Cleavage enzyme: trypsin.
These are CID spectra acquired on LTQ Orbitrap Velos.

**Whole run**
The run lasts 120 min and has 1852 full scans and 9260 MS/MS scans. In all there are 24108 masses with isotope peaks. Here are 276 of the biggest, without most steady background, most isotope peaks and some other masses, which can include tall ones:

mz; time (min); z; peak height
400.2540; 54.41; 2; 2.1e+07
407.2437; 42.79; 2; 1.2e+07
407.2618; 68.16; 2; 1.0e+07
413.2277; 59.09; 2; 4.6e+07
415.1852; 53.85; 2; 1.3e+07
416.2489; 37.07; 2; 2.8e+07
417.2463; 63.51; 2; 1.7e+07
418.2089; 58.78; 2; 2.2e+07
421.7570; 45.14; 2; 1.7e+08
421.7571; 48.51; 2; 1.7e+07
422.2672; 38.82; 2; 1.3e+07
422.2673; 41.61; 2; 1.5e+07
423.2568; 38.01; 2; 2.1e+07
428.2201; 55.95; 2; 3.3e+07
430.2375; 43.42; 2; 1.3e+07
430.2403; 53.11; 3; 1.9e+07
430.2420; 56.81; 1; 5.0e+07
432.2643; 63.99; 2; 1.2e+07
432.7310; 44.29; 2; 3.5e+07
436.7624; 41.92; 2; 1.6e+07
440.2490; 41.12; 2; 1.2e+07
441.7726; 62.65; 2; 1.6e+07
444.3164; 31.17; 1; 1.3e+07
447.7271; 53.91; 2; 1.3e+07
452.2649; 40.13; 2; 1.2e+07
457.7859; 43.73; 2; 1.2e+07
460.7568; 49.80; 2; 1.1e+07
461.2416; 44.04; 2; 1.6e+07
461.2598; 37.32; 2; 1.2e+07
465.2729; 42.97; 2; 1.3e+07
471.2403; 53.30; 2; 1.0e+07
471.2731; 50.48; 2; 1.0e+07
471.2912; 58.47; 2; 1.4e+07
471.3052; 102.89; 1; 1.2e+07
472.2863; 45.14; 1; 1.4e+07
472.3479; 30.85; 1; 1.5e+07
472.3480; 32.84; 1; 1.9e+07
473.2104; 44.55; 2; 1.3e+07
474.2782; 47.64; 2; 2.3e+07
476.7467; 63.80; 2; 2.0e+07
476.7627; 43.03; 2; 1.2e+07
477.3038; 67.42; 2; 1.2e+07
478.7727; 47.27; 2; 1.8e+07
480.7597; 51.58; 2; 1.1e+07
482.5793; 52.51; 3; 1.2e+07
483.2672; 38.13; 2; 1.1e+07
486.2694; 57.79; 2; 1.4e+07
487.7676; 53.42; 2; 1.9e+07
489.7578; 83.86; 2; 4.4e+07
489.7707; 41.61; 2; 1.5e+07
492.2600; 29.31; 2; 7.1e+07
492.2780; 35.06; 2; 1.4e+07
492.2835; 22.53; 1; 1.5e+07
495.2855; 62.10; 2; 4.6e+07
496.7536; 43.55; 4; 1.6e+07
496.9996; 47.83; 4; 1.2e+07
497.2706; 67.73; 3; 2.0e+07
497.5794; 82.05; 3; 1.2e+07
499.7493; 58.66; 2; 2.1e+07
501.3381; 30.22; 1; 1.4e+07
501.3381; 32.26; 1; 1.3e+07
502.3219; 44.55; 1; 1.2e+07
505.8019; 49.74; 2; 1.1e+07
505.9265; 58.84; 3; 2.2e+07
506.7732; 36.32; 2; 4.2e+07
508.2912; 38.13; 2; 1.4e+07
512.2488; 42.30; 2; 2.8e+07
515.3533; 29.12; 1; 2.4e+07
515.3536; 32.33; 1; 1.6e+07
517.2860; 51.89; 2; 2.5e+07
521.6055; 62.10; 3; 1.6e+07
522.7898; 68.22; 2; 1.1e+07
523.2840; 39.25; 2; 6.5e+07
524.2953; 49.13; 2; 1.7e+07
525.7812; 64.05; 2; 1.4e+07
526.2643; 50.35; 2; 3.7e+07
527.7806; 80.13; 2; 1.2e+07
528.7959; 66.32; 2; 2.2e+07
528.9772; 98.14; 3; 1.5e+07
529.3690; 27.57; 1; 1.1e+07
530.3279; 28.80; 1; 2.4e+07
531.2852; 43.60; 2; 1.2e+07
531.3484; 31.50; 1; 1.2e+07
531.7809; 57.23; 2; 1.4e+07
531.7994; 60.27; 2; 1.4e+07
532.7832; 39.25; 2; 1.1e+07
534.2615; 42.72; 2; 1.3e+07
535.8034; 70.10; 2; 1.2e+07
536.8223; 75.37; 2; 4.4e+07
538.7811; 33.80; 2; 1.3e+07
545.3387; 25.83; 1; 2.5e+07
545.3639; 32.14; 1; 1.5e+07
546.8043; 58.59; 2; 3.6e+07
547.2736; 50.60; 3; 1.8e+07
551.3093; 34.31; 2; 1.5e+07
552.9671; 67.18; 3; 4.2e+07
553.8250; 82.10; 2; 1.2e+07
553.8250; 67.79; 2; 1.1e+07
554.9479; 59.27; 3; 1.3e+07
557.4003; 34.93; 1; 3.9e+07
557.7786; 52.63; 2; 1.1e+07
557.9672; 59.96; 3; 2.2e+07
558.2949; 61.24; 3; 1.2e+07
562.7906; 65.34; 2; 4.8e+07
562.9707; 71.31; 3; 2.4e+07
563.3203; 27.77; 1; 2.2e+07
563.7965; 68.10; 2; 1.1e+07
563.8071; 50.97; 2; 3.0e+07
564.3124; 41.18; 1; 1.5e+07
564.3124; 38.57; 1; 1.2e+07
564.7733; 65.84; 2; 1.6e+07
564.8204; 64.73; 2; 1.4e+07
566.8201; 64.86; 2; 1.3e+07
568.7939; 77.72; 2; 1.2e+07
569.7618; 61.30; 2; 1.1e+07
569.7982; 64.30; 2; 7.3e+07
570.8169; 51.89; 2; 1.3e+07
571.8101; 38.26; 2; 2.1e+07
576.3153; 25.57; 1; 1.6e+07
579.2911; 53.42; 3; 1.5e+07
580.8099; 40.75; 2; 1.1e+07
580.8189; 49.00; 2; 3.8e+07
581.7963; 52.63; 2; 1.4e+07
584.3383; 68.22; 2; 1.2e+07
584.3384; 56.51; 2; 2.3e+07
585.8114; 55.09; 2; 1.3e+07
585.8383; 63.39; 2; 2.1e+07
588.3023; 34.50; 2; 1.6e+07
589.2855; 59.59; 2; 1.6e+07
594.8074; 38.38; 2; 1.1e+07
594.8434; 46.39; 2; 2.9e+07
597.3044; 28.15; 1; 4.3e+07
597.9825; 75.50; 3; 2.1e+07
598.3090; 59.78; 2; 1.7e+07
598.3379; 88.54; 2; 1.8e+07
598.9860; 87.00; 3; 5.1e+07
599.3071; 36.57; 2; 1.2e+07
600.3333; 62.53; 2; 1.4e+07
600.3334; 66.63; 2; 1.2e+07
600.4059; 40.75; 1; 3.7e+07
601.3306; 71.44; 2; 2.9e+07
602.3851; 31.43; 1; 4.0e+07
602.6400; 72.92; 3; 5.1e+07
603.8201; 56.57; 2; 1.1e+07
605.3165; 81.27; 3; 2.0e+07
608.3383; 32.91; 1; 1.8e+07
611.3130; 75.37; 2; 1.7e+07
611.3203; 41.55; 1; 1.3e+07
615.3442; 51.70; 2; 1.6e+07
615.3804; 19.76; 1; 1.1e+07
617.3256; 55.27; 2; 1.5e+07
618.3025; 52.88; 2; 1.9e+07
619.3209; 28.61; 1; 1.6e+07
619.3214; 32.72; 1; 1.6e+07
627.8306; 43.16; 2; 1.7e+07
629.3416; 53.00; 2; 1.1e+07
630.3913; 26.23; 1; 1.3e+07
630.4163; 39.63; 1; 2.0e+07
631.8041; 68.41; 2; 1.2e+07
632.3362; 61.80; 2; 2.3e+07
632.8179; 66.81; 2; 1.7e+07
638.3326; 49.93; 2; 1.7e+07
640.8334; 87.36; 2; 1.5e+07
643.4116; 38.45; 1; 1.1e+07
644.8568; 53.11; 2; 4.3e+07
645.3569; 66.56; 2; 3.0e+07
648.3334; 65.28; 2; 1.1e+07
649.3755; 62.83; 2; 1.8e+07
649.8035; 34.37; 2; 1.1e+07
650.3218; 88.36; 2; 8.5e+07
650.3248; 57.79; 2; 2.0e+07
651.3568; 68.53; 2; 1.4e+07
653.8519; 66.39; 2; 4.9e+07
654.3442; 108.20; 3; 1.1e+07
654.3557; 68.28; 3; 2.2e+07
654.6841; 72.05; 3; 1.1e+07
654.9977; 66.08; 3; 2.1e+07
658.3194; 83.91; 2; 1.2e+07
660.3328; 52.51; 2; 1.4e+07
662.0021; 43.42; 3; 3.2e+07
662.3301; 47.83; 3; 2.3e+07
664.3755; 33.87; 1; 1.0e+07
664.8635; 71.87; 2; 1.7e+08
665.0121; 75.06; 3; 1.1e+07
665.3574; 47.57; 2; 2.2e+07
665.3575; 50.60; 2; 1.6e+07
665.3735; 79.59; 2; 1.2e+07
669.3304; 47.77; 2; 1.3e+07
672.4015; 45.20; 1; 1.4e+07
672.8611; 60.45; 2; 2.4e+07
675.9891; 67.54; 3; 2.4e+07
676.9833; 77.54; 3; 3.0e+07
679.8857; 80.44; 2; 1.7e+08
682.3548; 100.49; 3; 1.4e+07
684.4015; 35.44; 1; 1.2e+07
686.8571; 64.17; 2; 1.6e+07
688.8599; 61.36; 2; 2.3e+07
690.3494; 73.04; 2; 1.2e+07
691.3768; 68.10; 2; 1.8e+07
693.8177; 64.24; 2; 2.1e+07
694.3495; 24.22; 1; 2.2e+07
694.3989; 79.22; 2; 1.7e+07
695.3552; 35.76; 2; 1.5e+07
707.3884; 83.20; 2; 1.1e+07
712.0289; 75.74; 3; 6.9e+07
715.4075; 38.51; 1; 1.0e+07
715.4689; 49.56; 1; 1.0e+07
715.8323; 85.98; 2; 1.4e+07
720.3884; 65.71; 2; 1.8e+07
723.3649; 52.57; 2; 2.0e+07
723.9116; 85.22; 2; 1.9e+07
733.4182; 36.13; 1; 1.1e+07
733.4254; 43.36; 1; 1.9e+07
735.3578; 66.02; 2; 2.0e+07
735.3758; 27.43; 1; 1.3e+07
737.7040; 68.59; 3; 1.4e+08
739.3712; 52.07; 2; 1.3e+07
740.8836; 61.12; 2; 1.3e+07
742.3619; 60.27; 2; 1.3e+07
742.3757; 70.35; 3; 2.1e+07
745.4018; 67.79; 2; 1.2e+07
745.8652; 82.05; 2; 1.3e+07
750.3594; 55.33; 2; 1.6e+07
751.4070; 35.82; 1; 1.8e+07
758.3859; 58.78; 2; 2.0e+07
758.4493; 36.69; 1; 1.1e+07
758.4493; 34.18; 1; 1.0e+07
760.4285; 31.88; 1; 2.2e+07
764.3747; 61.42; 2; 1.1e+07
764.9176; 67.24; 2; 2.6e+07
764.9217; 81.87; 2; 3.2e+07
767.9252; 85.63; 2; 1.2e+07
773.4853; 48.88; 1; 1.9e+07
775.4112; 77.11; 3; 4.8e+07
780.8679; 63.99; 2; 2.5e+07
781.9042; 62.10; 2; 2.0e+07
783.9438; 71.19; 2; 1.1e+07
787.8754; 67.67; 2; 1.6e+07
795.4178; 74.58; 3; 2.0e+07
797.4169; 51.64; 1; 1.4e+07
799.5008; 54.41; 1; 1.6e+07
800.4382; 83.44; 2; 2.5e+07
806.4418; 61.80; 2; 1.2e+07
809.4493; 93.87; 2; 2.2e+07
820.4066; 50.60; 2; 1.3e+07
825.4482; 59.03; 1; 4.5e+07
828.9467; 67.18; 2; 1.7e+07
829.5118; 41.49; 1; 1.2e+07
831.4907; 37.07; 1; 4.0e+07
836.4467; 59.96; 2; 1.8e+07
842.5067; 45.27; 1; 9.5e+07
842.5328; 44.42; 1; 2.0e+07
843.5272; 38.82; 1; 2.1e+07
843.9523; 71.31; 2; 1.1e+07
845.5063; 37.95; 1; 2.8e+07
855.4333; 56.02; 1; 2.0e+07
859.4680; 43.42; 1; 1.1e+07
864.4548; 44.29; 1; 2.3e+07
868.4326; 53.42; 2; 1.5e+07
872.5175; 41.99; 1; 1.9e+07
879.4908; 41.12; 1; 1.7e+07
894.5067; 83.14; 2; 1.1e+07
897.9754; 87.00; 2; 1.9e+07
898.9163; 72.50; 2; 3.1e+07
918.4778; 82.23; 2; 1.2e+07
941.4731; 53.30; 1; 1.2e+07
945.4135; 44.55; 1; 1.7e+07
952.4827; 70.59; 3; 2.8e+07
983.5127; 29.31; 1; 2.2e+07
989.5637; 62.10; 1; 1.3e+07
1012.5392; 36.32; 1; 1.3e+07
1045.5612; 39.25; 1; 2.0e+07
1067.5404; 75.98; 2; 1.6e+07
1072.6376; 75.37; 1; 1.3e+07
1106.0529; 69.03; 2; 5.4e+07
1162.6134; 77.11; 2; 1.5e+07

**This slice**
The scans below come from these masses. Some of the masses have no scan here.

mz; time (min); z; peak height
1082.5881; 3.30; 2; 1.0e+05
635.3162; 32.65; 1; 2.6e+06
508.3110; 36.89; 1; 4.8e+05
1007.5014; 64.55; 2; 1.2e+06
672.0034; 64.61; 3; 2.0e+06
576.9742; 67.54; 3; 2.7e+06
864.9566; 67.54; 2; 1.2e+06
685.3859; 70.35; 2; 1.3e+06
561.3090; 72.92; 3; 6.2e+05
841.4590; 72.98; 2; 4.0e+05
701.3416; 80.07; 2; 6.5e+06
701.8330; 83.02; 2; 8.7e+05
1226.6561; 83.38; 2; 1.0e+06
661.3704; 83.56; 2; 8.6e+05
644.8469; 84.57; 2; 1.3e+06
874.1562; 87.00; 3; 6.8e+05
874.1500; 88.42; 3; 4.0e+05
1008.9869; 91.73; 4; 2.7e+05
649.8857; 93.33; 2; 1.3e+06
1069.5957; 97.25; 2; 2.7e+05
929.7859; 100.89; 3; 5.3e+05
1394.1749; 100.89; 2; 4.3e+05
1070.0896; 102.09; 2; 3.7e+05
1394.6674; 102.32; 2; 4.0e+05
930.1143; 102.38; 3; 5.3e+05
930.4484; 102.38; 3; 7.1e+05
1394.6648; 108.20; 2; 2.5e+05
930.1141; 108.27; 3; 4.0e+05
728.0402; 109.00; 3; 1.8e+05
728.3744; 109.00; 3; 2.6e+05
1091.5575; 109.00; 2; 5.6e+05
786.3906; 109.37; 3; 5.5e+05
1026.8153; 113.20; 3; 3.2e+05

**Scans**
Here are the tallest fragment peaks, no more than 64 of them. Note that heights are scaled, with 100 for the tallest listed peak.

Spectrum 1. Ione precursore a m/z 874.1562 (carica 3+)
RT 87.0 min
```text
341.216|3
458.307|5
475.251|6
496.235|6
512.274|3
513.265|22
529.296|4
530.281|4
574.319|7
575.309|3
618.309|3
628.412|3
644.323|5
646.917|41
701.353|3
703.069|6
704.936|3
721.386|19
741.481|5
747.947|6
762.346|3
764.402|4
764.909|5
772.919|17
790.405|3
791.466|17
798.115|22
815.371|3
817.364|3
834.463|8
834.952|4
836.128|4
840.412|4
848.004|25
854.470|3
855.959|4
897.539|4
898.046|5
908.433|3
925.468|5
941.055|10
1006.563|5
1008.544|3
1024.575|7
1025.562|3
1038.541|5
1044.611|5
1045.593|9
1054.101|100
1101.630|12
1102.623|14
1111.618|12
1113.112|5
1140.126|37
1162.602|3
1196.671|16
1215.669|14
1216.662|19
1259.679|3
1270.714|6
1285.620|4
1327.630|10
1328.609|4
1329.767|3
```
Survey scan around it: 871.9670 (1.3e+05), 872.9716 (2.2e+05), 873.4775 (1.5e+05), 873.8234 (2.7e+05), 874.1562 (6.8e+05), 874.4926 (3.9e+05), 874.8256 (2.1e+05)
Plausible peptides:
- LNLGDPESVISSDPINVKPVTAIIK as its M+1 isotope (90%)
Assigned peaks: 1054.101 = y20^2+; 646.917 = y12^2+; 1140.126 = y22^2+; 848.004 = y16^2+; 798.115 = y23^3+; 513.265 = b5; 791.466 = y15^2+; 1196.671 = y23^2+; 1102.623 = y21-H2O^2+; 1111.618 = y21^2+; 941.055 = y18^2+; 1327.630 = b13; 1045.593 = y20-NH3^2+; 496.235 = b5-NH3; 747.947 = y14^2+; 898.046 = y17^2+ isotope; 1038.541 = b10; 741.481 = y7; 925.468 = b9; 897.539 = y17^2+; 836.128 = y24^3+; 341.216 = b3; 908.433 = b9-NH3

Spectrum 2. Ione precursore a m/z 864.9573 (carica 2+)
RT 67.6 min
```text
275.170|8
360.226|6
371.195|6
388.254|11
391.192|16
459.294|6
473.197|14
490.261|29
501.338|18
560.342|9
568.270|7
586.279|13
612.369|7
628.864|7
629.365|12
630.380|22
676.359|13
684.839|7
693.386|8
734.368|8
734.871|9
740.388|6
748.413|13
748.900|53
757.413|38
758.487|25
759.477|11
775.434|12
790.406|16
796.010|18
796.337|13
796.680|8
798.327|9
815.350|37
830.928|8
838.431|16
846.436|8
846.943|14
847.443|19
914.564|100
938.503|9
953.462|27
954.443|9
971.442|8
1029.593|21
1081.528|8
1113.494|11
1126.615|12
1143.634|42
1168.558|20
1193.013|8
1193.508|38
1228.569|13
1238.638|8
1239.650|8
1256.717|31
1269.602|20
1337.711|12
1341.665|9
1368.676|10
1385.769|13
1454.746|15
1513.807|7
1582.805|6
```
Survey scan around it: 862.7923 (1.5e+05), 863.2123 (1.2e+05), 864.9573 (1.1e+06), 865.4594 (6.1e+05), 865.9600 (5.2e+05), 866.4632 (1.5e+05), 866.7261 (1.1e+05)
Plausible peptides:
- SQQELNDGVKELLGAK (99%)
Assigned peaks: 914.564 = y9; 748.900 = y14-NH3^2+; 1143.634 = y11; 757.413 = y14^2+; 815.350 = b7; 1256.717 = y12; 630.380 = y6; 1029.593 = y10; 501.338 = y5; 1454.746 = b13; 473.197 = b4; 1385.769 = y13; 748.413 = y14-H2O^2+; 1228.569 = b11; 586.279 = b5; 1126.615 = y11-NH3; 388.254 = y4; 798.327 = b7-NH3; 1341.665 = b12; 693.386 = y13^2+; 971.442 = b9; 275.170 = y3; 1081.528 = b10-H2O; 612.369 = y6-H2O; 1513.807 = y14; 628.864 = y12^2+; 568.270 = b5-H2O; 1582.805 = b15

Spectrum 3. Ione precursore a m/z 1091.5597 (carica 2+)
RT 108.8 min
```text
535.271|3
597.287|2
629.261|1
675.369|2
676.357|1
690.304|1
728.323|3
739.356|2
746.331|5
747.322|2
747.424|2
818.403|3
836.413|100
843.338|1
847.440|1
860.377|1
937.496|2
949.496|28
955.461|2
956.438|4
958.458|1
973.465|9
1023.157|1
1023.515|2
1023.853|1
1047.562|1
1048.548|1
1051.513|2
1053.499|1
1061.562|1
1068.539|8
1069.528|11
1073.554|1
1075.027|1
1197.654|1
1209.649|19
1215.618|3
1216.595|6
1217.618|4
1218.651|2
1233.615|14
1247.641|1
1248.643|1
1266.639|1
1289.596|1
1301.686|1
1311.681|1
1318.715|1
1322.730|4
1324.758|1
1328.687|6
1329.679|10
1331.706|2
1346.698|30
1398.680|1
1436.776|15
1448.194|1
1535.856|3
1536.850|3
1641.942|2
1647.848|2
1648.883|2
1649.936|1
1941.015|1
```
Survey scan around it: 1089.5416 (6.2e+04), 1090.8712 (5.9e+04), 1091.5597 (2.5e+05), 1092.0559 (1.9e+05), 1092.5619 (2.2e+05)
Plausible peptides:
- MSEGELVNLIFLPGFSTAEK (90%)
Assigned peaks: 836.413 = y8; 1346.698 = b12; 949.496 = y9; 1209.649 = y11; 1436.776 = y13; 1233.615 = b11; 1069.528 = b10-NH3; 1329.679 = b12-NH3; 973.465 = b9; 1068.539 = b10-H2O; 1328.687 = b12-H2O; 1216.595 = b11-NH3; 746.331 = b7; 956.438 = b9-NH3; 1322.730 = y12; 1536.850 = y14 isotope; 535.271 = y5; 1535.856 = y14; 728.323 = b7-H2O; 818.403 = y8-H2O; 955.461 = b9-H2O; 1647.848 = b15; 739.356 = y7; 860.377 = b8; 629.261 = b6-H2O

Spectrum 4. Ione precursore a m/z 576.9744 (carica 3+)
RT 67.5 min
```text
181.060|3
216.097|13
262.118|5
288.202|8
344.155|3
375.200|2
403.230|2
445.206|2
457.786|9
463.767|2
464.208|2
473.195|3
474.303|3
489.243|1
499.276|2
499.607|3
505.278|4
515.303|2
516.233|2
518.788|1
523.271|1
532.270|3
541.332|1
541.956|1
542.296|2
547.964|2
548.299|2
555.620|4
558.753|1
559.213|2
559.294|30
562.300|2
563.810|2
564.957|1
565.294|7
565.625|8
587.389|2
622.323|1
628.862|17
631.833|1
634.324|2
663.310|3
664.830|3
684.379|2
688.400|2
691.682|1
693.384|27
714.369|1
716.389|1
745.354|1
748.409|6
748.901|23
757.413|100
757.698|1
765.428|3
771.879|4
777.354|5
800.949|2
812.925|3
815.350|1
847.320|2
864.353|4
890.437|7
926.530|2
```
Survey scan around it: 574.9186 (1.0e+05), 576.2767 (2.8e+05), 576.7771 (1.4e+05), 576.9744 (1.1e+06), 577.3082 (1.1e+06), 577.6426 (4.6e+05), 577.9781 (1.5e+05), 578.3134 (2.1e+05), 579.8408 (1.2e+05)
The same neutral mass as scan 2, in a different charge state and at about the same time. Recurring here: that scan's b4, b7, y12^2+, y13^2+ and y14^2+.
Plausible peptides:
- SQQELNDGVKELLGAK (90%)
Assigned peaks: 757.413 = y14^2+; 693.384 = y13^2+; 748.901 = y14-NH3^2+; 628.862 = y12^2+; 216.097 = b2; 457.786 = y9^2+; 748.409 = y14-H2O^2+; 505.278 = y14^3+; 473.195 = b4; 812.925 = y15-NH3^2+; 344.155 = b3; 548.299 = y15^3+ isotope; 684.379 = y13-H2O^2+; 563.810 = y11-NH3^2+; 445.206 = a4; 547.964 = y15^3+; 515.303 = y10^2+; 815.350 = b7

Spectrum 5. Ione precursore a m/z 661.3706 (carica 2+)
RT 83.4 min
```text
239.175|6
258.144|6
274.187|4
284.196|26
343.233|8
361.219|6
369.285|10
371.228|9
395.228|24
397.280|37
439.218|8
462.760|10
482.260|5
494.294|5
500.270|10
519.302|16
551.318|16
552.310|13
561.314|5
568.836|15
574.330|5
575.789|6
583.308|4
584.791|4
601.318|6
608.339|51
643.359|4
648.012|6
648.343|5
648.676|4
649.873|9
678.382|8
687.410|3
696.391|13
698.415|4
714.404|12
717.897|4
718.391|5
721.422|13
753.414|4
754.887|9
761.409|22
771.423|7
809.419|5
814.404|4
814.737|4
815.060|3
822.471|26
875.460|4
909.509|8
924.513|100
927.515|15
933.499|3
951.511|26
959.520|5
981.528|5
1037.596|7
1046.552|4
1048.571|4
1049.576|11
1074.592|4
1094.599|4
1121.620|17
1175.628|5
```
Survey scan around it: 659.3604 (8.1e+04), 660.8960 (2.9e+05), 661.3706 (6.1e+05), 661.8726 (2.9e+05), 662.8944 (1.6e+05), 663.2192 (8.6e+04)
Plausible peptides:
- SLGLETLGGVFTK (50%)
- SLGIETLGGVFTK (50%)
These differ only by I and L, which have the same mass.
Assigned peaks for the leading candidate: 608.339 = y6; 951.511 = y9; 284.196 = internal-LGL; 822.471 = y8; 395.228 = y3; 1121.620 = y11; 551.318 = y5; 927.515 = b10; 721.422 = y7; 696.391 = b7-H2O; 552.310 = y11-H2O^2+; 714.404 = b7; 500.270 = b5; 371.228 = b4; 909.509 = b10-H2O; 343.233 = a4; 771.423 = b8; 601.318 = b6; 361.219 = y7^2+; 258.144 = b3; 561.314 = y11^2+; 1175.628 = b12; 494.294 = y4; 482.260 = b5-H2O; 753.414 = b8-H2O; 583.308 = b6-H2O; 933.499 = y9-H2O

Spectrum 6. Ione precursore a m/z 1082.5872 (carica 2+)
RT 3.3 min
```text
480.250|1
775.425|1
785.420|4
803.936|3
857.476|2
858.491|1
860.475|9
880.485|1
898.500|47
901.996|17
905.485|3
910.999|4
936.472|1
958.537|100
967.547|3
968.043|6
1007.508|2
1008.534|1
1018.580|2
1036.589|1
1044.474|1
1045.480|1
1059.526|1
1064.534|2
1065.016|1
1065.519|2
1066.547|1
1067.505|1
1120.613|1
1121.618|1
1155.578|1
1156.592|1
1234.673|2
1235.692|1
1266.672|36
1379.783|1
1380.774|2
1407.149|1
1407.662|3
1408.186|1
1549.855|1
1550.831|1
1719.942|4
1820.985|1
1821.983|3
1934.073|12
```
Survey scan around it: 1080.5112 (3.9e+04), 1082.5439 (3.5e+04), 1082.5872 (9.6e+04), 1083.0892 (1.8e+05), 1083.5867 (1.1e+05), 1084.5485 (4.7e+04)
Plausible peptides:
- VLAGPEAFLPPAAALMGITLPD (90%)
Assigned peaks: 898.500 = b9; 1266.672 = y13; 1934.073 = b20; 1719.942 = b18; 785.420 = b8; 1821.983 = b19 isotope; 1234.673 = b13; 1549.855 = b16; 1820.985 = b19; 880.485 = b9-H2O

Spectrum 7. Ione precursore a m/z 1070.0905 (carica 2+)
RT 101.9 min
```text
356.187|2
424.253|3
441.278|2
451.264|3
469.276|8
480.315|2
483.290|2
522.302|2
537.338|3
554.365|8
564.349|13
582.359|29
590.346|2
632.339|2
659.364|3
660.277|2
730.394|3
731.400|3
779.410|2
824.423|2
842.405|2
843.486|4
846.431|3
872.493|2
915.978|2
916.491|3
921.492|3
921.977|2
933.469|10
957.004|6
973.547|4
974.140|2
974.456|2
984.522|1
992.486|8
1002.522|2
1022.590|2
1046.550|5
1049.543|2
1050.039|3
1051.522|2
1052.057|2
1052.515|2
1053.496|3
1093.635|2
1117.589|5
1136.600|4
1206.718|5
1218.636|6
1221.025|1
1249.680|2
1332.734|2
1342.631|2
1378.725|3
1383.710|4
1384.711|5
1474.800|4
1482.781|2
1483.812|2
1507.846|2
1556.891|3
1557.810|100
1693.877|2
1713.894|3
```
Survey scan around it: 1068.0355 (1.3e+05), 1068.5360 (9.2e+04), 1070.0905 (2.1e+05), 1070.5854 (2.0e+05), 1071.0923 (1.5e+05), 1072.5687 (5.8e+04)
Plausible peptides:
- IIAGAGVPQ(deam)LTAISDVWQ(deam)VAK (95%)
Assigned peaks: 1557.810 = y14; 582.359 = b7; 564.349 = b7-H2O; 933.469 = y8; 554.365 = a7; 1218.636 = y11; 957.004 = y19^2+; 1046.550 = y9; 1117.589 = y10; 1206.718 = b13; 846.431 = y7; 1713.894 = y16; 731.400 = y6; 921.492 = y18^2+; 1022.590 = b11; 632.339 = y5; 779.410 = y14^2+; 1507.846 = b16; 483.290 = b6; 1093.635 = b12

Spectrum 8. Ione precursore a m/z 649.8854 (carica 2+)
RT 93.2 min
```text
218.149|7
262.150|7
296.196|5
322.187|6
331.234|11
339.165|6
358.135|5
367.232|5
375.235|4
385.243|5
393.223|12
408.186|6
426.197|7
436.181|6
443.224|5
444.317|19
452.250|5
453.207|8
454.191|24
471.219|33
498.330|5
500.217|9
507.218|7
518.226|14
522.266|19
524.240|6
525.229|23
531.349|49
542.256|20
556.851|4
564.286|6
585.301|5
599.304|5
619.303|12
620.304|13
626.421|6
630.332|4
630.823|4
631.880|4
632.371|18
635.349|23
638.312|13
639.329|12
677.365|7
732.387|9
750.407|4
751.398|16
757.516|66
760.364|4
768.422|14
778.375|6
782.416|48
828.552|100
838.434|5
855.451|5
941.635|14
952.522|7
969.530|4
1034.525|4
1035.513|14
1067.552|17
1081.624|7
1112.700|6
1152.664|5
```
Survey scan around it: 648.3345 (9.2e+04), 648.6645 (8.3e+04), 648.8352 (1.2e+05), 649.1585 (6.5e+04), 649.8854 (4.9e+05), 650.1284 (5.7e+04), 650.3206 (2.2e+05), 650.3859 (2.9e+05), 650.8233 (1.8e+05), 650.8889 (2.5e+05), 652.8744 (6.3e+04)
Plausible peptides:
- AN(deam)GNLAILSLLAK (98%)
Assigned peaks: 828.552 = y8; 757.516 = y7; 531.349 = y5; 471.219 = b5; 454.191 = b5-NH3; 525.229 = b6-NH3; 542.256 = b6; 444.317 = y4; 751.398 = b8-NH3; 941.635 = y9; 768.422 = b8; 638.312 = b7-NH3; 331.234 = y3; 453.207 = b5-H2O; 218.149 = y2; 1081.624 = b11; 1112.700 = y11; 524.240 = b6-H2O; 626.421 = y6-H2O; 385.243 = internal-AILS; 443.224 = a5; 855.451 = b9; 1152.664 = b12; 358.135 = b4; 838.434 = b9-NH3; 556.851 = y11^2+; 750.407 = b8-H2O

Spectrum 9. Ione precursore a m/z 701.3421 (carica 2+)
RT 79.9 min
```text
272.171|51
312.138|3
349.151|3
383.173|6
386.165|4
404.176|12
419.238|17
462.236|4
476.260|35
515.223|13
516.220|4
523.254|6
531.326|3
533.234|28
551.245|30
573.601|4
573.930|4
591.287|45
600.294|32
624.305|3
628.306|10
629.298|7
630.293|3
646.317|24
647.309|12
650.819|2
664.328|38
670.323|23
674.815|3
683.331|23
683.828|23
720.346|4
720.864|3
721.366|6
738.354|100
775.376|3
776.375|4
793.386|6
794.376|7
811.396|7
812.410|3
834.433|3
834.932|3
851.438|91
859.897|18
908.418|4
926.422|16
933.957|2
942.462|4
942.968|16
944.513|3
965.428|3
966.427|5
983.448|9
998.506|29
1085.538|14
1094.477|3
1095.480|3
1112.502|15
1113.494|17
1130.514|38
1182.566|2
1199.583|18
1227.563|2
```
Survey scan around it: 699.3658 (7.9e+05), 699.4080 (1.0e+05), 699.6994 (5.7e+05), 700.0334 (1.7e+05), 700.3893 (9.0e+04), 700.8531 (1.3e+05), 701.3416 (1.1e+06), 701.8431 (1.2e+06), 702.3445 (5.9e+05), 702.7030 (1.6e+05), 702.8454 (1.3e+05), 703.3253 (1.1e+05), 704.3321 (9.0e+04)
Plausible peptides:
- TTNSFIFDGFPR (99%)
Assigned peaks: 738.354 = y6; 851.438 = y7; 272.171 = y2; 591.287 = y5; 1130.514 = b10; 664.328 = b6; 476.260 = y4; 600.294 = y10^2+; 551.245 = b5; 998.506 = y8; 533.234 = b5-H2O; 646.317 = b6-H2O; 1199.583 = y10; 419.238 = y3; 1113.494 = b10-NH3; 926.422 = b8; 1112.502 = b10-H2O; 1085.538 = y9; 404.176 = b4; 983.448 = b9; 794.376 = b7-NH3; 811.396 = b7; 523.254 = internal-FIFD; 793.386 = b7-H2O; 386.165 = b4-H2O; 908.418 = b8-H2O; 462.236 = internal-NSFI; 720.346 = y6-H2O; 965.428 = b9-H2O; 349.151 = internal-NSF; 650.819 = y11^2+; 1227.563 = b11

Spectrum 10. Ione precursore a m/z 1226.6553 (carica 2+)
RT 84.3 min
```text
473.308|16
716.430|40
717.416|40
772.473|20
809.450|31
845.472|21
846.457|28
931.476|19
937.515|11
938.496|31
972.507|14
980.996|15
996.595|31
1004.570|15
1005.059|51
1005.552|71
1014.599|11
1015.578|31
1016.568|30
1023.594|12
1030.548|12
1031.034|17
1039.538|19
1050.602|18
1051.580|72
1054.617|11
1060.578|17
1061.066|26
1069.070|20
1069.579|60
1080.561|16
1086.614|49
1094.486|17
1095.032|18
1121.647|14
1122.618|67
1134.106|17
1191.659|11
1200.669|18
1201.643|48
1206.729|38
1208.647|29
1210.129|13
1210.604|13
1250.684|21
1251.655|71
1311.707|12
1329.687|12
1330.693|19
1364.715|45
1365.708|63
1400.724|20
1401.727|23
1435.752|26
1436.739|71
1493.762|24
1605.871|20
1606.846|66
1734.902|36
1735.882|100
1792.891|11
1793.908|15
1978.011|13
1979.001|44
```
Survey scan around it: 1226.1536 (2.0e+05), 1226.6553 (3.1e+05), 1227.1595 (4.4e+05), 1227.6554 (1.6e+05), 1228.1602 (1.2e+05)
Plausible peptides: no confident match

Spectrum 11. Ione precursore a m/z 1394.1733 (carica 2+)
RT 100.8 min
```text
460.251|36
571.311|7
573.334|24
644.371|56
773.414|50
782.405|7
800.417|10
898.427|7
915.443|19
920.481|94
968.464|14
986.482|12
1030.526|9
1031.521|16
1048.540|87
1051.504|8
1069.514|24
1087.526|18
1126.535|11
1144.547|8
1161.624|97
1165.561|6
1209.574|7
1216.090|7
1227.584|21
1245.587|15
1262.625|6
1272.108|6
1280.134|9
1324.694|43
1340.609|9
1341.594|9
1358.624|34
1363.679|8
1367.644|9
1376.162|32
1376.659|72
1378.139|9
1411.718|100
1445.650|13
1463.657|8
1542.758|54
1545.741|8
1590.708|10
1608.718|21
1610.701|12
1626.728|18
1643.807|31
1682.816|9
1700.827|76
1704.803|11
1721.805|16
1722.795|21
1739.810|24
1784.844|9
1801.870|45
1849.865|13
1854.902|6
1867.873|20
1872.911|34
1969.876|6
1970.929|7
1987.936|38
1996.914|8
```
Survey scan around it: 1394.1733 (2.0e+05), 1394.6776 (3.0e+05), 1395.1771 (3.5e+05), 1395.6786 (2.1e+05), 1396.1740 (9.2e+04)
Plausible peptides:
- IDQTLTQDATGTMSYLQFEALGLDR (99%)
Assigned peaks: 1411.718 = y12; 1161.624 = y10; 920.481 = y8; 1048.540 = y9; 1700.827 = y15; 644.371 = y6; 1542.758 = y13; 773.414 = y7; 1801.870 = y16; 1324.694 = y11; 1987.936 = y18; 460.251 = y4; 1358.624 = b13-H2O; 1872.911 = y17; 1643.807 = y14; 1739.810 = b16; 573.334 = y5; 1069.514 = b10-H2O; 1608.718 = b15-H2O; 1722.795 = b16-NH3; 1227.584 = b12-H2O; 1867.873 = b17; 915.443 = b8; 1626.728 = b15; 1087.526 = b10; 1721.805 = b16-H2O; 1031.521 = y9-NH3; 1245.587 = b12; 968.464 = b9-H2O; 1445.650 = b14-H2O; 1849.865 = b17-H2O; 986.482 = b9; 1126.535 = b11-H2O; 800.417 = b7; 1682.816 = y15-H2O; 1784.844 = y16-NH3; 1030.526 = y9-H2O; 1996.914 = b18-H2O; 1144.547 = b11; 1463.657 = b14; 1216.090 = y22^2+; 1970.929 = y18-NH3; 571.311 = b5; 782.405 = b7-H2O; 1165.561 = y21^2+; 1854.902 = y17-H2O

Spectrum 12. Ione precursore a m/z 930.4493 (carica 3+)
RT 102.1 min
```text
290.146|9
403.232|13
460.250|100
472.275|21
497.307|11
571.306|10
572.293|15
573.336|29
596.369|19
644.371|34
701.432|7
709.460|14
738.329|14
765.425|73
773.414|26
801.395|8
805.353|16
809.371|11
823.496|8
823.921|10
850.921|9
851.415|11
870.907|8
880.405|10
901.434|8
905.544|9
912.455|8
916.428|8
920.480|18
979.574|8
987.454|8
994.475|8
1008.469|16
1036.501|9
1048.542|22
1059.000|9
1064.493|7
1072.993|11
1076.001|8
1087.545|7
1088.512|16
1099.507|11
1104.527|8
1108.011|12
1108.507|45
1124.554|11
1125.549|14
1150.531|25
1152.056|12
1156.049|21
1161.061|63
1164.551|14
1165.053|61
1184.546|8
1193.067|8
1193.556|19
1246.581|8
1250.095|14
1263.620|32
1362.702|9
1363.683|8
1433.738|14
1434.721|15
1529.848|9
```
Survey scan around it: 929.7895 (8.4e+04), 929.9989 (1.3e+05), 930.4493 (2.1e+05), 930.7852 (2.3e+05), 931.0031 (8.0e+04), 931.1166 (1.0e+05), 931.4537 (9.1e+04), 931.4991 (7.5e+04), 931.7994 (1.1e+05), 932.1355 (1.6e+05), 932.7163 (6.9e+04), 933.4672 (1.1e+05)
Plausible peptides:
- IDQTLTQ(deam)DATGTMSYLQFEALGLDR as its M+1 isotope (65%)
- IDQ(deam)TLTQDATGTMSYLQFEALGLDR as its M+1 isotope (25%)
Assigned peaks for the leading candidate: 460.250 = y4; 644.371 = y6; 573.336 = y5; 773.414 = y7; 1048.542 = y9; 920.480 = y8; 1088.512 = b10; 403.232 = y3; 571.306 = b5; 1059.000 = y19^2+; 290.146 = y2; 850.921 = y15^2+; 994.475 = y18^2+; 801.395 = b7; 987.454 = b9; 901.434 = y16^2+; 1246.581 = b12; 916.428 = b8

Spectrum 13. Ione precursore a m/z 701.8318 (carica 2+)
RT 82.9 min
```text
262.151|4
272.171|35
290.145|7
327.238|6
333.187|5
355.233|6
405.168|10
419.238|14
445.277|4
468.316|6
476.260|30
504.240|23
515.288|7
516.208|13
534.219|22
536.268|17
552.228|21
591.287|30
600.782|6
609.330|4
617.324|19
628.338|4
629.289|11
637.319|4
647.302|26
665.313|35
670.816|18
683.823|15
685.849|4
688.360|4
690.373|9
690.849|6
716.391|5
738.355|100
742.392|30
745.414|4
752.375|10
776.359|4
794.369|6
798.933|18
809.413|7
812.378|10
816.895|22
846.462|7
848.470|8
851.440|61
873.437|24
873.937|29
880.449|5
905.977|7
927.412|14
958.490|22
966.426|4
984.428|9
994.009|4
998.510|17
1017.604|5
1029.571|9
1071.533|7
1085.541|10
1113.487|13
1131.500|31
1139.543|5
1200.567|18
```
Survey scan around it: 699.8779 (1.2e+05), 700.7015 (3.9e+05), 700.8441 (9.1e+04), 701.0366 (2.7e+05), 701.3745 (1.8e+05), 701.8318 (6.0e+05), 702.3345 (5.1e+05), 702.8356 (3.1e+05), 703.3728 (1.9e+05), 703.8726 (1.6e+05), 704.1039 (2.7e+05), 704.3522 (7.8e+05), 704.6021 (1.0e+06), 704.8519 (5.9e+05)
Relative to scan 9, this peptide measures about 0.98 Da heavier. Shared peaks include scan 9's y2, y3, y4, y5, y6, y7, y8 and y9. Moved by the same mass: that scan's b5 to 552.228, b6 to 665.313, b7 to 812.378, b8 to 927.412, b9 to 984.428.
Plausible peptides:
- TTN(deam)SFIFDGFPR (99%)
Assigned peaks: 738.355 = y6; 851.440 = y7; 665.313 = b6; 272.171 = y2; 1131.500 = b10; 591.287 = y5; 476.260 = y4; 647.302 = b6-H2O; 534.219 = b5-H2O; 552.228 = b5; 1200.567 = y10; 998.510 = y8; 927.412 = b8; 419.238 = y3; 1113.487 = b10-H2O; 1085.541 = y9; 812.378 = b7; 984.428 = b9; 794.369 = b7-H2O; 600.782 = y10^2+; 637.319 = a6; 966.426 = b9-H2O

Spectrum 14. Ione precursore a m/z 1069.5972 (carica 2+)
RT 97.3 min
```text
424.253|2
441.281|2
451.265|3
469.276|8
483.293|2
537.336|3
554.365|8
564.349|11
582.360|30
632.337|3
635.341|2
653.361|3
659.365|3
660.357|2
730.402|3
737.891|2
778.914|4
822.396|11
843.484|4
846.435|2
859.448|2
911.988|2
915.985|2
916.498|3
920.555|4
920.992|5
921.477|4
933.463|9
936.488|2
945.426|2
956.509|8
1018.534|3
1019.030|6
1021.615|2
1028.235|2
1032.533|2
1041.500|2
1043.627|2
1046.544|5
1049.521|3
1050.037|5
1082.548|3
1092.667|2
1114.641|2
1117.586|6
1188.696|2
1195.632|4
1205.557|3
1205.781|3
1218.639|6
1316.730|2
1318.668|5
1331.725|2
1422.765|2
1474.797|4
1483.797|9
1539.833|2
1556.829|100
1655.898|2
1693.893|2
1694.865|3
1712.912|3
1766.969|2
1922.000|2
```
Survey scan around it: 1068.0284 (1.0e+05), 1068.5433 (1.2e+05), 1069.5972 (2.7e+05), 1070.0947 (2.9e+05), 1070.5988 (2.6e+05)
Relative to scan 7, this peptide measures about 0.99 Da lighter. Shared peaks include scan 7's b6, b7, y5, y7, y8, y9, y10 and y11. Shifted by that mass, divided by the ion's charge: that scan's b11 to 1021.615, y14 to 1556.829, y14^2+ to 778.914, y16 to 1712.912, y18^2+ to 920.992.
Plausible peptides:
- IIAGAGVPQLTAISDVWQ(deam)VAK (90%)
Assigned peaks: 1556.829 = y14; 582.360 = b7; 564.349 = b7-H2O; 933.463 = y8; 554.365 = a7; 956.509 = y19^2+; 1218.639 = y11; 1117.586 = y10; 1046.544 = y9; 920.992 = y18^2+; 778.914 = y14^2+; 920.555 = b10; 730.402 = y13^2+; 632.337 = y5; 1712.912 = y16; 846.435 = y7; 1021.615 = b11; 1188.696 = b13-NH3; 483.293 = b6; 1331.725 = y12; 911.988 = y18-H2O^2+; 1655.898 = y15

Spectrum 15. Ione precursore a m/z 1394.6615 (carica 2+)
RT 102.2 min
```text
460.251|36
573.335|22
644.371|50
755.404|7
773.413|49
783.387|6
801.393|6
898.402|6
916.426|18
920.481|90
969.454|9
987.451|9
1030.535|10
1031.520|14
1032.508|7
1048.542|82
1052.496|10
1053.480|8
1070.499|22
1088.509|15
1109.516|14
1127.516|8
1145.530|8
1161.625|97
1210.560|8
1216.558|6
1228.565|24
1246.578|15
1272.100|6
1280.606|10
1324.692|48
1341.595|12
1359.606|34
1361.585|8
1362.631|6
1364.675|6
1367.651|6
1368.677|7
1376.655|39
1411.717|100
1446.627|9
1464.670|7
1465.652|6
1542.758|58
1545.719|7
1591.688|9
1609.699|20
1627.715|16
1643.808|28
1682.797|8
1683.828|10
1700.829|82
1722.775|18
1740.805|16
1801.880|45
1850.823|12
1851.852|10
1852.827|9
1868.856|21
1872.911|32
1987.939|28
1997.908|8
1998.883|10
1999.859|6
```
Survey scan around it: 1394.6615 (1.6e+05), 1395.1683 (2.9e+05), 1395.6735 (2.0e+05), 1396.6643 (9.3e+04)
Compared with scan 11, the neutral mass is about 0.98 Da heavier. Shared peaks include scan 11's y11, y12, y13, y14, y15, y16, y17 and y18. Moved by the same mass: that scan's b7 to 801.393, b8 to 916.426, b10 to 1088.509, b11 to 1145.530, b12 to 1246.578.
Plausible peptides:
- IDQTLTQ(deam)DATGTMSYLQFEALGLDR (85%)
- IDQ(deam)TLTQDATGTMSYLQFEALGLDR (10%)
Same sequence; the site is what is uncertain.
Assigned peaks for the leading candidate: 1411.717 = y12; 1161.625 = y10; 920.481 = y8; 1700.829 = y15; 1048.542 = y9; 1542.758 = y13; 644.371 = y6; 773.413 = y7; 1324.692 = y11; 1801.880 = y16; 460.251 = y4; 1359.606 = b13-H2O; 1872.911 = y17; 1987.939 = y18; 1643.808 = y14; 1228.565 = b12-H2O; 1070.499 = b10-H2O; 573.335 = y5; 1868.856 = b17; 1609.699 = b15-H2O; 916.426 = b8; 1722.775 = b16-H2O; 1627.715 = b15; 1740.805 = b16; 1088.509 = b10; 1246.578 = b12; 1031.520 = y9-NH3; 1109.516 = y20^2+; 1030.535 = y9-H2O; 1280.606 = y23^2+; 1998.883 = b18-NH3; 1446.627 = b14-H2O; 969.454 = b9-H2O; 1127.516 = b11-H2O; 1145.530 = b11; 1997.908 = b18-H2O; 755.404 = y7-H2O; 783.387 = b7-H2O; 1272.100 = y23-NH3^2+; 801.393 = b7

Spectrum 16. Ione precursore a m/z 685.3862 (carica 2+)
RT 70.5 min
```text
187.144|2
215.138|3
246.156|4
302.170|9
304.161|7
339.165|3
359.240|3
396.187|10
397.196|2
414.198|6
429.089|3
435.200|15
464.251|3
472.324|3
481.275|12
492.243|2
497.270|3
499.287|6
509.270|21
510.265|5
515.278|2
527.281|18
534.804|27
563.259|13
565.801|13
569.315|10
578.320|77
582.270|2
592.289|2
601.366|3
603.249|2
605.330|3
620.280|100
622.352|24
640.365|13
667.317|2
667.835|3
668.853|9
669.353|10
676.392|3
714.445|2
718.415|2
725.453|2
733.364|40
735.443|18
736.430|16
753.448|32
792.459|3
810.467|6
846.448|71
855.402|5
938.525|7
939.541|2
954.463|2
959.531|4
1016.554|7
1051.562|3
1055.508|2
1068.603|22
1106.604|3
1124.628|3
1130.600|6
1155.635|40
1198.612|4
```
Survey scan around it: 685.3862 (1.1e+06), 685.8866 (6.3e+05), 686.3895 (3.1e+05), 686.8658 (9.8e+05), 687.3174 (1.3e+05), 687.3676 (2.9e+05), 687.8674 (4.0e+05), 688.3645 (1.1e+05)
Plausible peptides:
- TISPEQIELIAR (99%)
Assigned peaks: 578.320 = y10^2+; 1155.635 = y10; 534.804 = y9^2+; 1068.603 = y9; 569.315 = y10-H2O^2+; 302.170 = b3; 246.156 = y2; 215.138 = b2; 359.240 = y3; 472.324 = y4; 601.366 = y5; 1106.604 = b10-H2O; 1124.628 = b10; 187.144 = a2; 714.445 = y6

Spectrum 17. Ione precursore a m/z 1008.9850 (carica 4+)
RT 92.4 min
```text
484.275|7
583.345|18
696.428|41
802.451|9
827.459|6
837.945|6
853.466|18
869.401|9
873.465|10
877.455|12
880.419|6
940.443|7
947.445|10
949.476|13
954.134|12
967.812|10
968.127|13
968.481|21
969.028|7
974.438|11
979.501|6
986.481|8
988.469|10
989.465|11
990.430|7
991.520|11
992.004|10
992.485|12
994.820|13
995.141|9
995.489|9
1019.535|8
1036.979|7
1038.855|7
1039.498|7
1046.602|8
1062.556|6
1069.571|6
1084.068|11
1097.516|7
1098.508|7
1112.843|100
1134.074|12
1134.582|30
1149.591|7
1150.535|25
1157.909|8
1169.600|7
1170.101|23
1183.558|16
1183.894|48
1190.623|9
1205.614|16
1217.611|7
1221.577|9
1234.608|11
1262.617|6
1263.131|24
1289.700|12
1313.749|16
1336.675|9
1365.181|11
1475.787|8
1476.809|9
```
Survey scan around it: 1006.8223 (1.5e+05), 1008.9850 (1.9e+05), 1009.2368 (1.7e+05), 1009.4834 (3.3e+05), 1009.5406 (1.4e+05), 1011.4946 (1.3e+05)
Plausible peptides:
- ADIAIVLPPYEANDAVKNSTPDLFDDGGFVVTDEHMR as its M+1 isotope (45%)
- ADIAIVLPPYEAN(deam)DAVKNSTPDLFDDGGFVVTDEHMR (5%)
The extra dalton could be deamidation or an isotope peak.
Assigned peaks for the leading candidate: 1112.843 = y30^3+; 1183.894 = y32^3+ isotope; 696.428 = b7; 1150.535 = y31^3+; 583.345 = b6; 1183.558 = y32^3+; 991.520 = b19^2+; 869.401 = y15^2+; 986.481 = y8; 484.275 = b5

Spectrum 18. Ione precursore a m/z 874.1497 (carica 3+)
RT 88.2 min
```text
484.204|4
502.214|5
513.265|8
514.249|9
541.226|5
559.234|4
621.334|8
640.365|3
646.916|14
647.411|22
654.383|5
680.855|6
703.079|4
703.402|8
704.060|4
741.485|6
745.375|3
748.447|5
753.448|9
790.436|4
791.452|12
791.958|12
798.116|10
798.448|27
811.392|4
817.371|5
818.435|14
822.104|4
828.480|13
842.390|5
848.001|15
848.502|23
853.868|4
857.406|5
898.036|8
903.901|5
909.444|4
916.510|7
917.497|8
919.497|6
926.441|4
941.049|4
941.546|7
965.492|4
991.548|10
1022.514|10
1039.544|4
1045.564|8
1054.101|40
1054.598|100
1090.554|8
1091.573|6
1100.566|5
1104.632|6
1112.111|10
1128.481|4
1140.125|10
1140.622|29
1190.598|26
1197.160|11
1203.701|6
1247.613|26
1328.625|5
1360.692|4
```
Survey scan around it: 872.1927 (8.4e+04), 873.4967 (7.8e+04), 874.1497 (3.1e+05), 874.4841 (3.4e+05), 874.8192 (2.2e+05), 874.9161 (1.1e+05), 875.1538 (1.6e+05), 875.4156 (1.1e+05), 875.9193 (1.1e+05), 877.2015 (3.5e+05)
Plausible peptides:
- LNLGDPESVISSDPIN(deam)VKPVTAIIK (70%)
Assigned peaks: 1054.598 = y20^2+; 1140.622 = y22^2+; 798.448 = y23^3+; 848.502 = y16^2+; 647.411 = y12^2+; 791.958 = y15^2+; 1197.160 = y23^2+; 1112.111 = y21^2+; 513.265 = b5; 898.036 = y17^2+; 941.546 = y18^2+; 741.485 = y7; 748.447 = y14^2+

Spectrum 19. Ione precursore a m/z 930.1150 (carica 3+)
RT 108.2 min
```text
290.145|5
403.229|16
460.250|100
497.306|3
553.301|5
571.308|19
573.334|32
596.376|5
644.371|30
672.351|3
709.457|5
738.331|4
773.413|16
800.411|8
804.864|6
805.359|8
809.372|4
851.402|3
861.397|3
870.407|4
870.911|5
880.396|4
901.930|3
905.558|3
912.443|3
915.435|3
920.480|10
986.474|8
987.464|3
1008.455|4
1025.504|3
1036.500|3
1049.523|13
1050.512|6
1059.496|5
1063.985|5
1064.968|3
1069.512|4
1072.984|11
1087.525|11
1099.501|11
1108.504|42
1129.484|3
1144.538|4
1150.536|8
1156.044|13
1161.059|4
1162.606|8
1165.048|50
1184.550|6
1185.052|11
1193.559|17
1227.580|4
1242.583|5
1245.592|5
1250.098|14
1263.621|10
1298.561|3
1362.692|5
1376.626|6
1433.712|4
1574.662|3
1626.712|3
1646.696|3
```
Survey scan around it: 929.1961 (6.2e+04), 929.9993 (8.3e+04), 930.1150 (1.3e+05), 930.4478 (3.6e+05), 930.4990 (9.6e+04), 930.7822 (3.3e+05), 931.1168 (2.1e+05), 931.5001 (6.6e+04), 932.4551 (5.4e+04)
Same neutral mass as scan 15, at another charge, but 6 min later. A modification may sit on another residue here, which would move the fragments between the two sites. Shared peaks include scan 15's y4, y5, y6, y7 and y8.
Plausible peptides:
- IDQTLTQDATGTMSYLQ(deam)FEALGLDR (99%)
Assigned peaks: 460.250 = y4; 573.334 = y5; 644.371 = y6; 571.308 = b5; 403.229 = y3; 773.413 = y7; 1049.523 = y9; 1087.525 = b10; 920.480 = y8; 1162.606 = y10; 986.474 = b9; 800.411 = b7; 1376.626 = b13; 290.145 = y2; 1245.592 = b12; 553.301 = b5-H2O; 1144.538 = b11; 1069.512 = b10-H2O; 1227.580 = b12-H2O; 915.435 = b8; 1626.712 = b15; 901.930 = y16^2+; 851.402 = y15^2+; 672.351 = b6

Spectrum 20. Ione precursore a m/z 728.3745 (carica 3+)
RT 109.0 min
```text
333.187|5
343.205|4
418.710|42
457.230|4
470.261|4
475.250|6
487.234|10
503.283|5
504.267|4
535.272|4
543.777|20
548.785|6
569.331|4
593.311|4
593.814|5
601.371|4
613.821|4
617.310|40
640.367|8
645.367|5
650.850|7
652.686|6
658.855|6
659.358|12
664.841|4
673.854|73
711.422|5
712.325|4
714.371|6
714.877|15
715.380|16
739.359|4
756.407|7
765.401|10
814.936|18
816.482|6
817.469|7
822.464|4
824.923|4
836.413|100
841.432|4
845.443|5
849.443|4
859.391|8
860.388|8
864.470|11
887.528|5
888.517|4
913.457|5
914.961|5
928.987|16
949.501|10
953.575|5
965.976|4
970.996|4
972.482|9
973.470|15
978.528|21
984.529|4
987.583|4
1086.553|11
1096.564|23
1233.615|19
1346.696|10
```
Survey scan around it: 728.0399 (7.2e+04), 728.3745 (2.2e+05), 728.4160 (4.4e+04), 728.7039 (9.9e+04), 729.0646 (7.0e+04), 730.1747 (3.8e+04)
Plausible peptides:
- MSEGELVNLIFLPGFSTAEK as its M+1 isotope (90%)
Assigned peaks: 836.413 = y8; 418.710 = y8^2+; 1096.564 = y10; 1233.615 = b11; 973.470 = b9; 1086.553 = b10; 1346.696 = b12; 949.501 = y9; 860.388 = b8; 548.785 = y10^2+; 475.250 = y9^2+; 535.272 = y5; 739.359 = y7

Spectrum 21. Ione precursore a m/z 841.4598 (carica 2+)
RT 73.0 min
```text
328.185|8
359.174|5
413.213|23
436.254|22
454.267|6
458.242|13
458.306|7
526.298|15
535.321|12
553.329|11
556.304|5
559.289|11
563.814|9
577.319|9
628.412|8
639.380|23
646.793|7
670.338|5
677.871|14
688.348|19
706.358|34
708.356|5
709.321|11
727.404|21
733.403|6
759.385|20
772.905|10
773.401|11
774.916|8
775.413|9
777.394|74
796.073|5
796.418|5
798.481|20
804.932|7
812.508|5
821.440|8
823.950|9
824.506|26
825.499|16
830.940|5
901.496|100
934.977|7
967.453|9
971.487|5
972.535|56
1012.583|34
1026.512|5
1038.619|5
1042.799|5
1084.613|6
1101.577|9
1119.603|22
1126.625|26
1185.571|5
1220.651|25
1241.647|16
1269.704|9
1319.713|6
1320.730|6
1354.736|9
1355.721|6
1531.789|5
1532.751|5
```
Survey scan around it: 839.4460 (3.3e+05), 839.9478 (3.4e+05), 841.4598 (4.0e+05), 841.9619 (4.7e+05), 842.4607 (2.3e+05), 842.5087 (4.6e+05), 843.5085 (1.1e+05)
Plausible peptides:
- EVVLDNPYILIHEK (99%)
Assigned peaks: 1012.583 = y8; 1126.625 = y9; 413.213 = y3; 639.380 = y5; 727.404 = y12^2+; 1241.647 = y10; 526.298 = y4; 677.871 = y11^2+; 563.814 = y9^2+; 1269.704 = b11; 1354.736 = y11; 328.185 = b3; 670.338 = b6; 1026.512 = b9-NH3

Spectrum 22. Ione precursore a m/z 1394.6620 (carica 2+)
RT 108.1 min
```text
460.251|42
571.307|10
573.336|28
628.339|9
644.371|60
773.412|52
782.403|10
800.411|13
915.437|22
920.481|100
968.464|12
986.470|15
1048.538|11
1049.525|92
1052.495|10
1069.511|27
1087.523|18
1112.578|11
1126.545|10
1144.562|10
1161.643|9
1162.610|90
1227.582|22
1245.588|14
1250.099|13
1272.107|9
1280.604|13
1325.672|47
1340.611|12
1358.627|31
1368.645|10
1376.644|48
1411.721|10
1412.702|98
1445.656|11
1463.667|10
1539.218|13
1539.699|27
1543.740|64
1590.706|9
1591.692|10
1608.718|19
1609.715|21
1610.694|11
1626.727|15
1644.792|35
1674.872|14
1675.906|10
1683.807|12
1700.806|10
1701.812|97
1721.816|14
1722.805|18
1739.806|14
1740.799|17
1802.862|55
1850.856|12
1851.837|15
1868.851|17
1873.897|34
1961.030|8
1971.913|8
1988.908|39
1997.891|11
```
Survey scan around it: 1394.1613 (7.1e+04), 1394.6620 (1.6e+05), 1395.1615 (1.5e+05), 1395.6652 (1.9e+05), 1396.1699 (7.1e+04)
Same precursor as scan 15, but 6 min later. A modification may sit on another residue here, which would move the fragments between the two sites. The peaks in common include scan 15's b17, y4, y5, y6, y7, y8 and y23^2+.
Plausible peptides:
- IDQTLTQDATGTMSYLQ(deam)FEALGLDR (99%)
Assigned peaks: 920.481 = y8; 1412.702 = y12; 1701.812 = y15; 1049.525 = y9; 1162.610 = y10; 1543.740 = y13; 644.371 = y6; 1802.862 = y16; 773.412 = y7; 1376.644 = b13; 1325.672 = y11; 460.251 = y4; 1988.908 = y18; 1644.792 = y14; 1873.897 = y17; 1358.627 = b13-H2O; 573.336 = y5; 1069.511 = b10-H2O; 1227.582 = b12-H2O; 915.437 = b8; 1609.715 = b15-NH3; 1608.718 = b15-H2O; 1087.523 = b10; 1722.805 = b16-NH3; 1740.799 = b16 isotope; 1868.851 = b17; 986.470 = b9; 1851.837 = b17-NH3; 1626.727 = b15; 1245.588 = b12; 1721.816 = b16-H2O; 1739.806 = b16; 800.411 = b7; 1280.604 = y23^2+; 968.464 = b9-H2O; 1683.807 = y15-H2O; 1850.856 = b17-H2O; 1445.656 = b14-H2O; 1997.891 = b18-H2O; 1126.545 = b11-H2O; 782.403 = b7-H2O; 1463.667 = b14; 571.307 = b5; 1272.107 = y23-NH3^2+; 1971.913 = y18-NH3

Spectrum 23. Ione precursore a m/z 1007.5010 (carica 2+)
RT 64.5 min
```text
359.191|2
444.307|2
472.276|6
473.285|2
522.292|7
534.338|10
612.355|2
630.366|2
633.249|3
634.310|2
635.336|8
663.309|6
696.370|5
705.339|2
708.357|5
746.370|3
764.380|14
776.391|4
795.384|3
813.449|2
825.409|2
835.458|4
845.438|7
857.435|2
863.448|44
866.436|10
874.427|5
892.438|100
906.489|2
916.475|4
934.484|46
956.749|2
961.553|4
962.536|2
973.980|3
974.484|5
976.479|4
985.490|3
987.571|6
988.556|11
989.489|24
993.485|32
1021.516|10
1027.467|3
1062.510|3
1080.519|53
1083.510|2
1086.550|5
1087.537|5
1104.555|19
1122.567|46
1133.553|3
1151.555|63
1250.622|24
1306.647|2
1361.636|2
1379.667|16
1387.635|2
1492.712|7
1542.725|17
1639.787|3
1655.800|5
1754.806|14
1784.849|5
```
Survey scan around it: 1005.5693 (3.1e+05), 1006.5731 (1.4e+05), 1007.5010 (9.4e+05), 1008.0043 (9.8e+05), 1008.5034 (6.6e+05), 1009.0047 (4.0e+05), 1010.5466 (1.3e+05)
Plausible peptides:
- TKEIYQ(deam)VASTPSGEFDLK (99%)
Assigned peaks: 892.438 = y8; 1151.555 = y11; 1080.519 = y10; 1122.567 = b10; 934.484 = b8; 863.448 = b7; 993.485 = y9; 1250.622 = y12; 1104.555 = b10-H2O; 1542.725 = y14; 1379.667 = y13; 764.380 = b6; 1754.806 = b16; 1021.516 = b9; 635.336 = b5; 522.292 = y4; 845.438 = b7-H2O; 1492.712 = b14; 472.276 = b4; 1784.849 = y16; 1655.800 = y15; 708.357 = y6; 874.427 = y8-H2O; 835.458 = a7; 916.475 = b8-H2O; 746.370 = b6-H2O; 1062.510 = y10-H2O; 1133.553 = y11-H2O; 795.384 = y7; 1639.787 = b15; 633.249 = internal-PSGEFD; 359.191 = b3; 634.310 = y5-NH3; 906.489 = a8; 1306.647 = b12

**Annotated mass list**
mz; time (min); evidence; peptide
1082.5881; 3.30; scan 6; VLAGPEAFLPPAAALMGITLPD
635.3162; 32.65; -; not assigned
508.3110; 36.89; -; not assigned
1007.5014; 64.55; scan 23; TKEIYQ(deam)VASTPSGEFDLK
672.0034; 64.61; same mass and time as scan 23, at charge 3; TKEIYQ(deam)VASTPSGEFDLK
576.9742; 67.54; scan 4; SQQELNDGVKELLGAK
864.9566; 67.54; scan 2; SQQELNDGVKELLGAK
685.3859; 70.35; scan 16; TISPEQIELIAR
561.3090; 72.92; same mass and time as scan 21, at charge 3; EVVLDNPYILIHEK
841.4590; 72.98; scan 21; EVVLDNPYILIHEK
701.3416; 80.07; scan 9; TTNSFIFDGFPR
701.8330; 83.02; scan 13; TTN(deam)SFIFDGFPR
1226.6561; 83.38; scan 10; not assigned
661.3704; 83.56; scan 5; SLGLETLGGVFTK (I or L uncertain)
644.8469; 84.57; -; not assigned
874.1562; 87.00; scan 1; LNLGDPESVISSDPINVKPVTAIIK as its M+1 isotope
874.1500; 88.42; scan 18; LNLGDPESVISSDPIN(deam)VKPVTAIIK (uncertain)
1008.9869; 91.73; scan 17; ADIAIVLPPYEANDAVKNSTPDLFDDGGFVVTDEHMR as its M+1 isotope (only a guess)
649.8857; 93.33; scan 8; AN(deam)GNLAILSLLAK
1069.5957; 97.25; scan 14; IIAGAGVPQLTAISDVWQ(deam)VAK
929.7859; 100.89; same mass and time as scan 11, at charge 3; IDQTLTQDATGTMSYLQFEALGLDR
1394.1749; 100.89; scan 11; IDQTLTQDATGTMSYLQFEALGLDR
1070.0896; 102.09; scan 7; IIAGAGVPQ(deam)LTAISDVWQ(deam)VAK
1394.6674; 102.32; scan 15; IDQTLTQ(deam)DATGTMSYLQFEALGLDR (site uncertain)
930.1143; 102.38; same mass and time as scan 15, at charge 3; IDQTLTQ(deam)DATGTMSYLQFEALGLDR (site uncertain)
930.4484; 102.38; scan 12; IDQTLTQ(deam)DATGTMSYLQFEALGLDR as its M+1 isotope (uncertain)
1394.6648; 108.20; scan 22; IDQTLTQDATGTMSYLQ(deam)FEALGLDR
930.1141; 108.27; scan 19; IDQTLTQDATGTMSYLQ(deam)FEALGLDR
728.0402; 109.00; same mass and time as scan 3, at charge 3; MSEGELVNLIFLPGFSTAEK
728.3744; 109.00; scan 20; MSEGELVNLIFLPGFSTAEK as its M+1 isotope
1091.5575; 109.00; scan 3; MSEGELVNLIFLPGFSTAEK
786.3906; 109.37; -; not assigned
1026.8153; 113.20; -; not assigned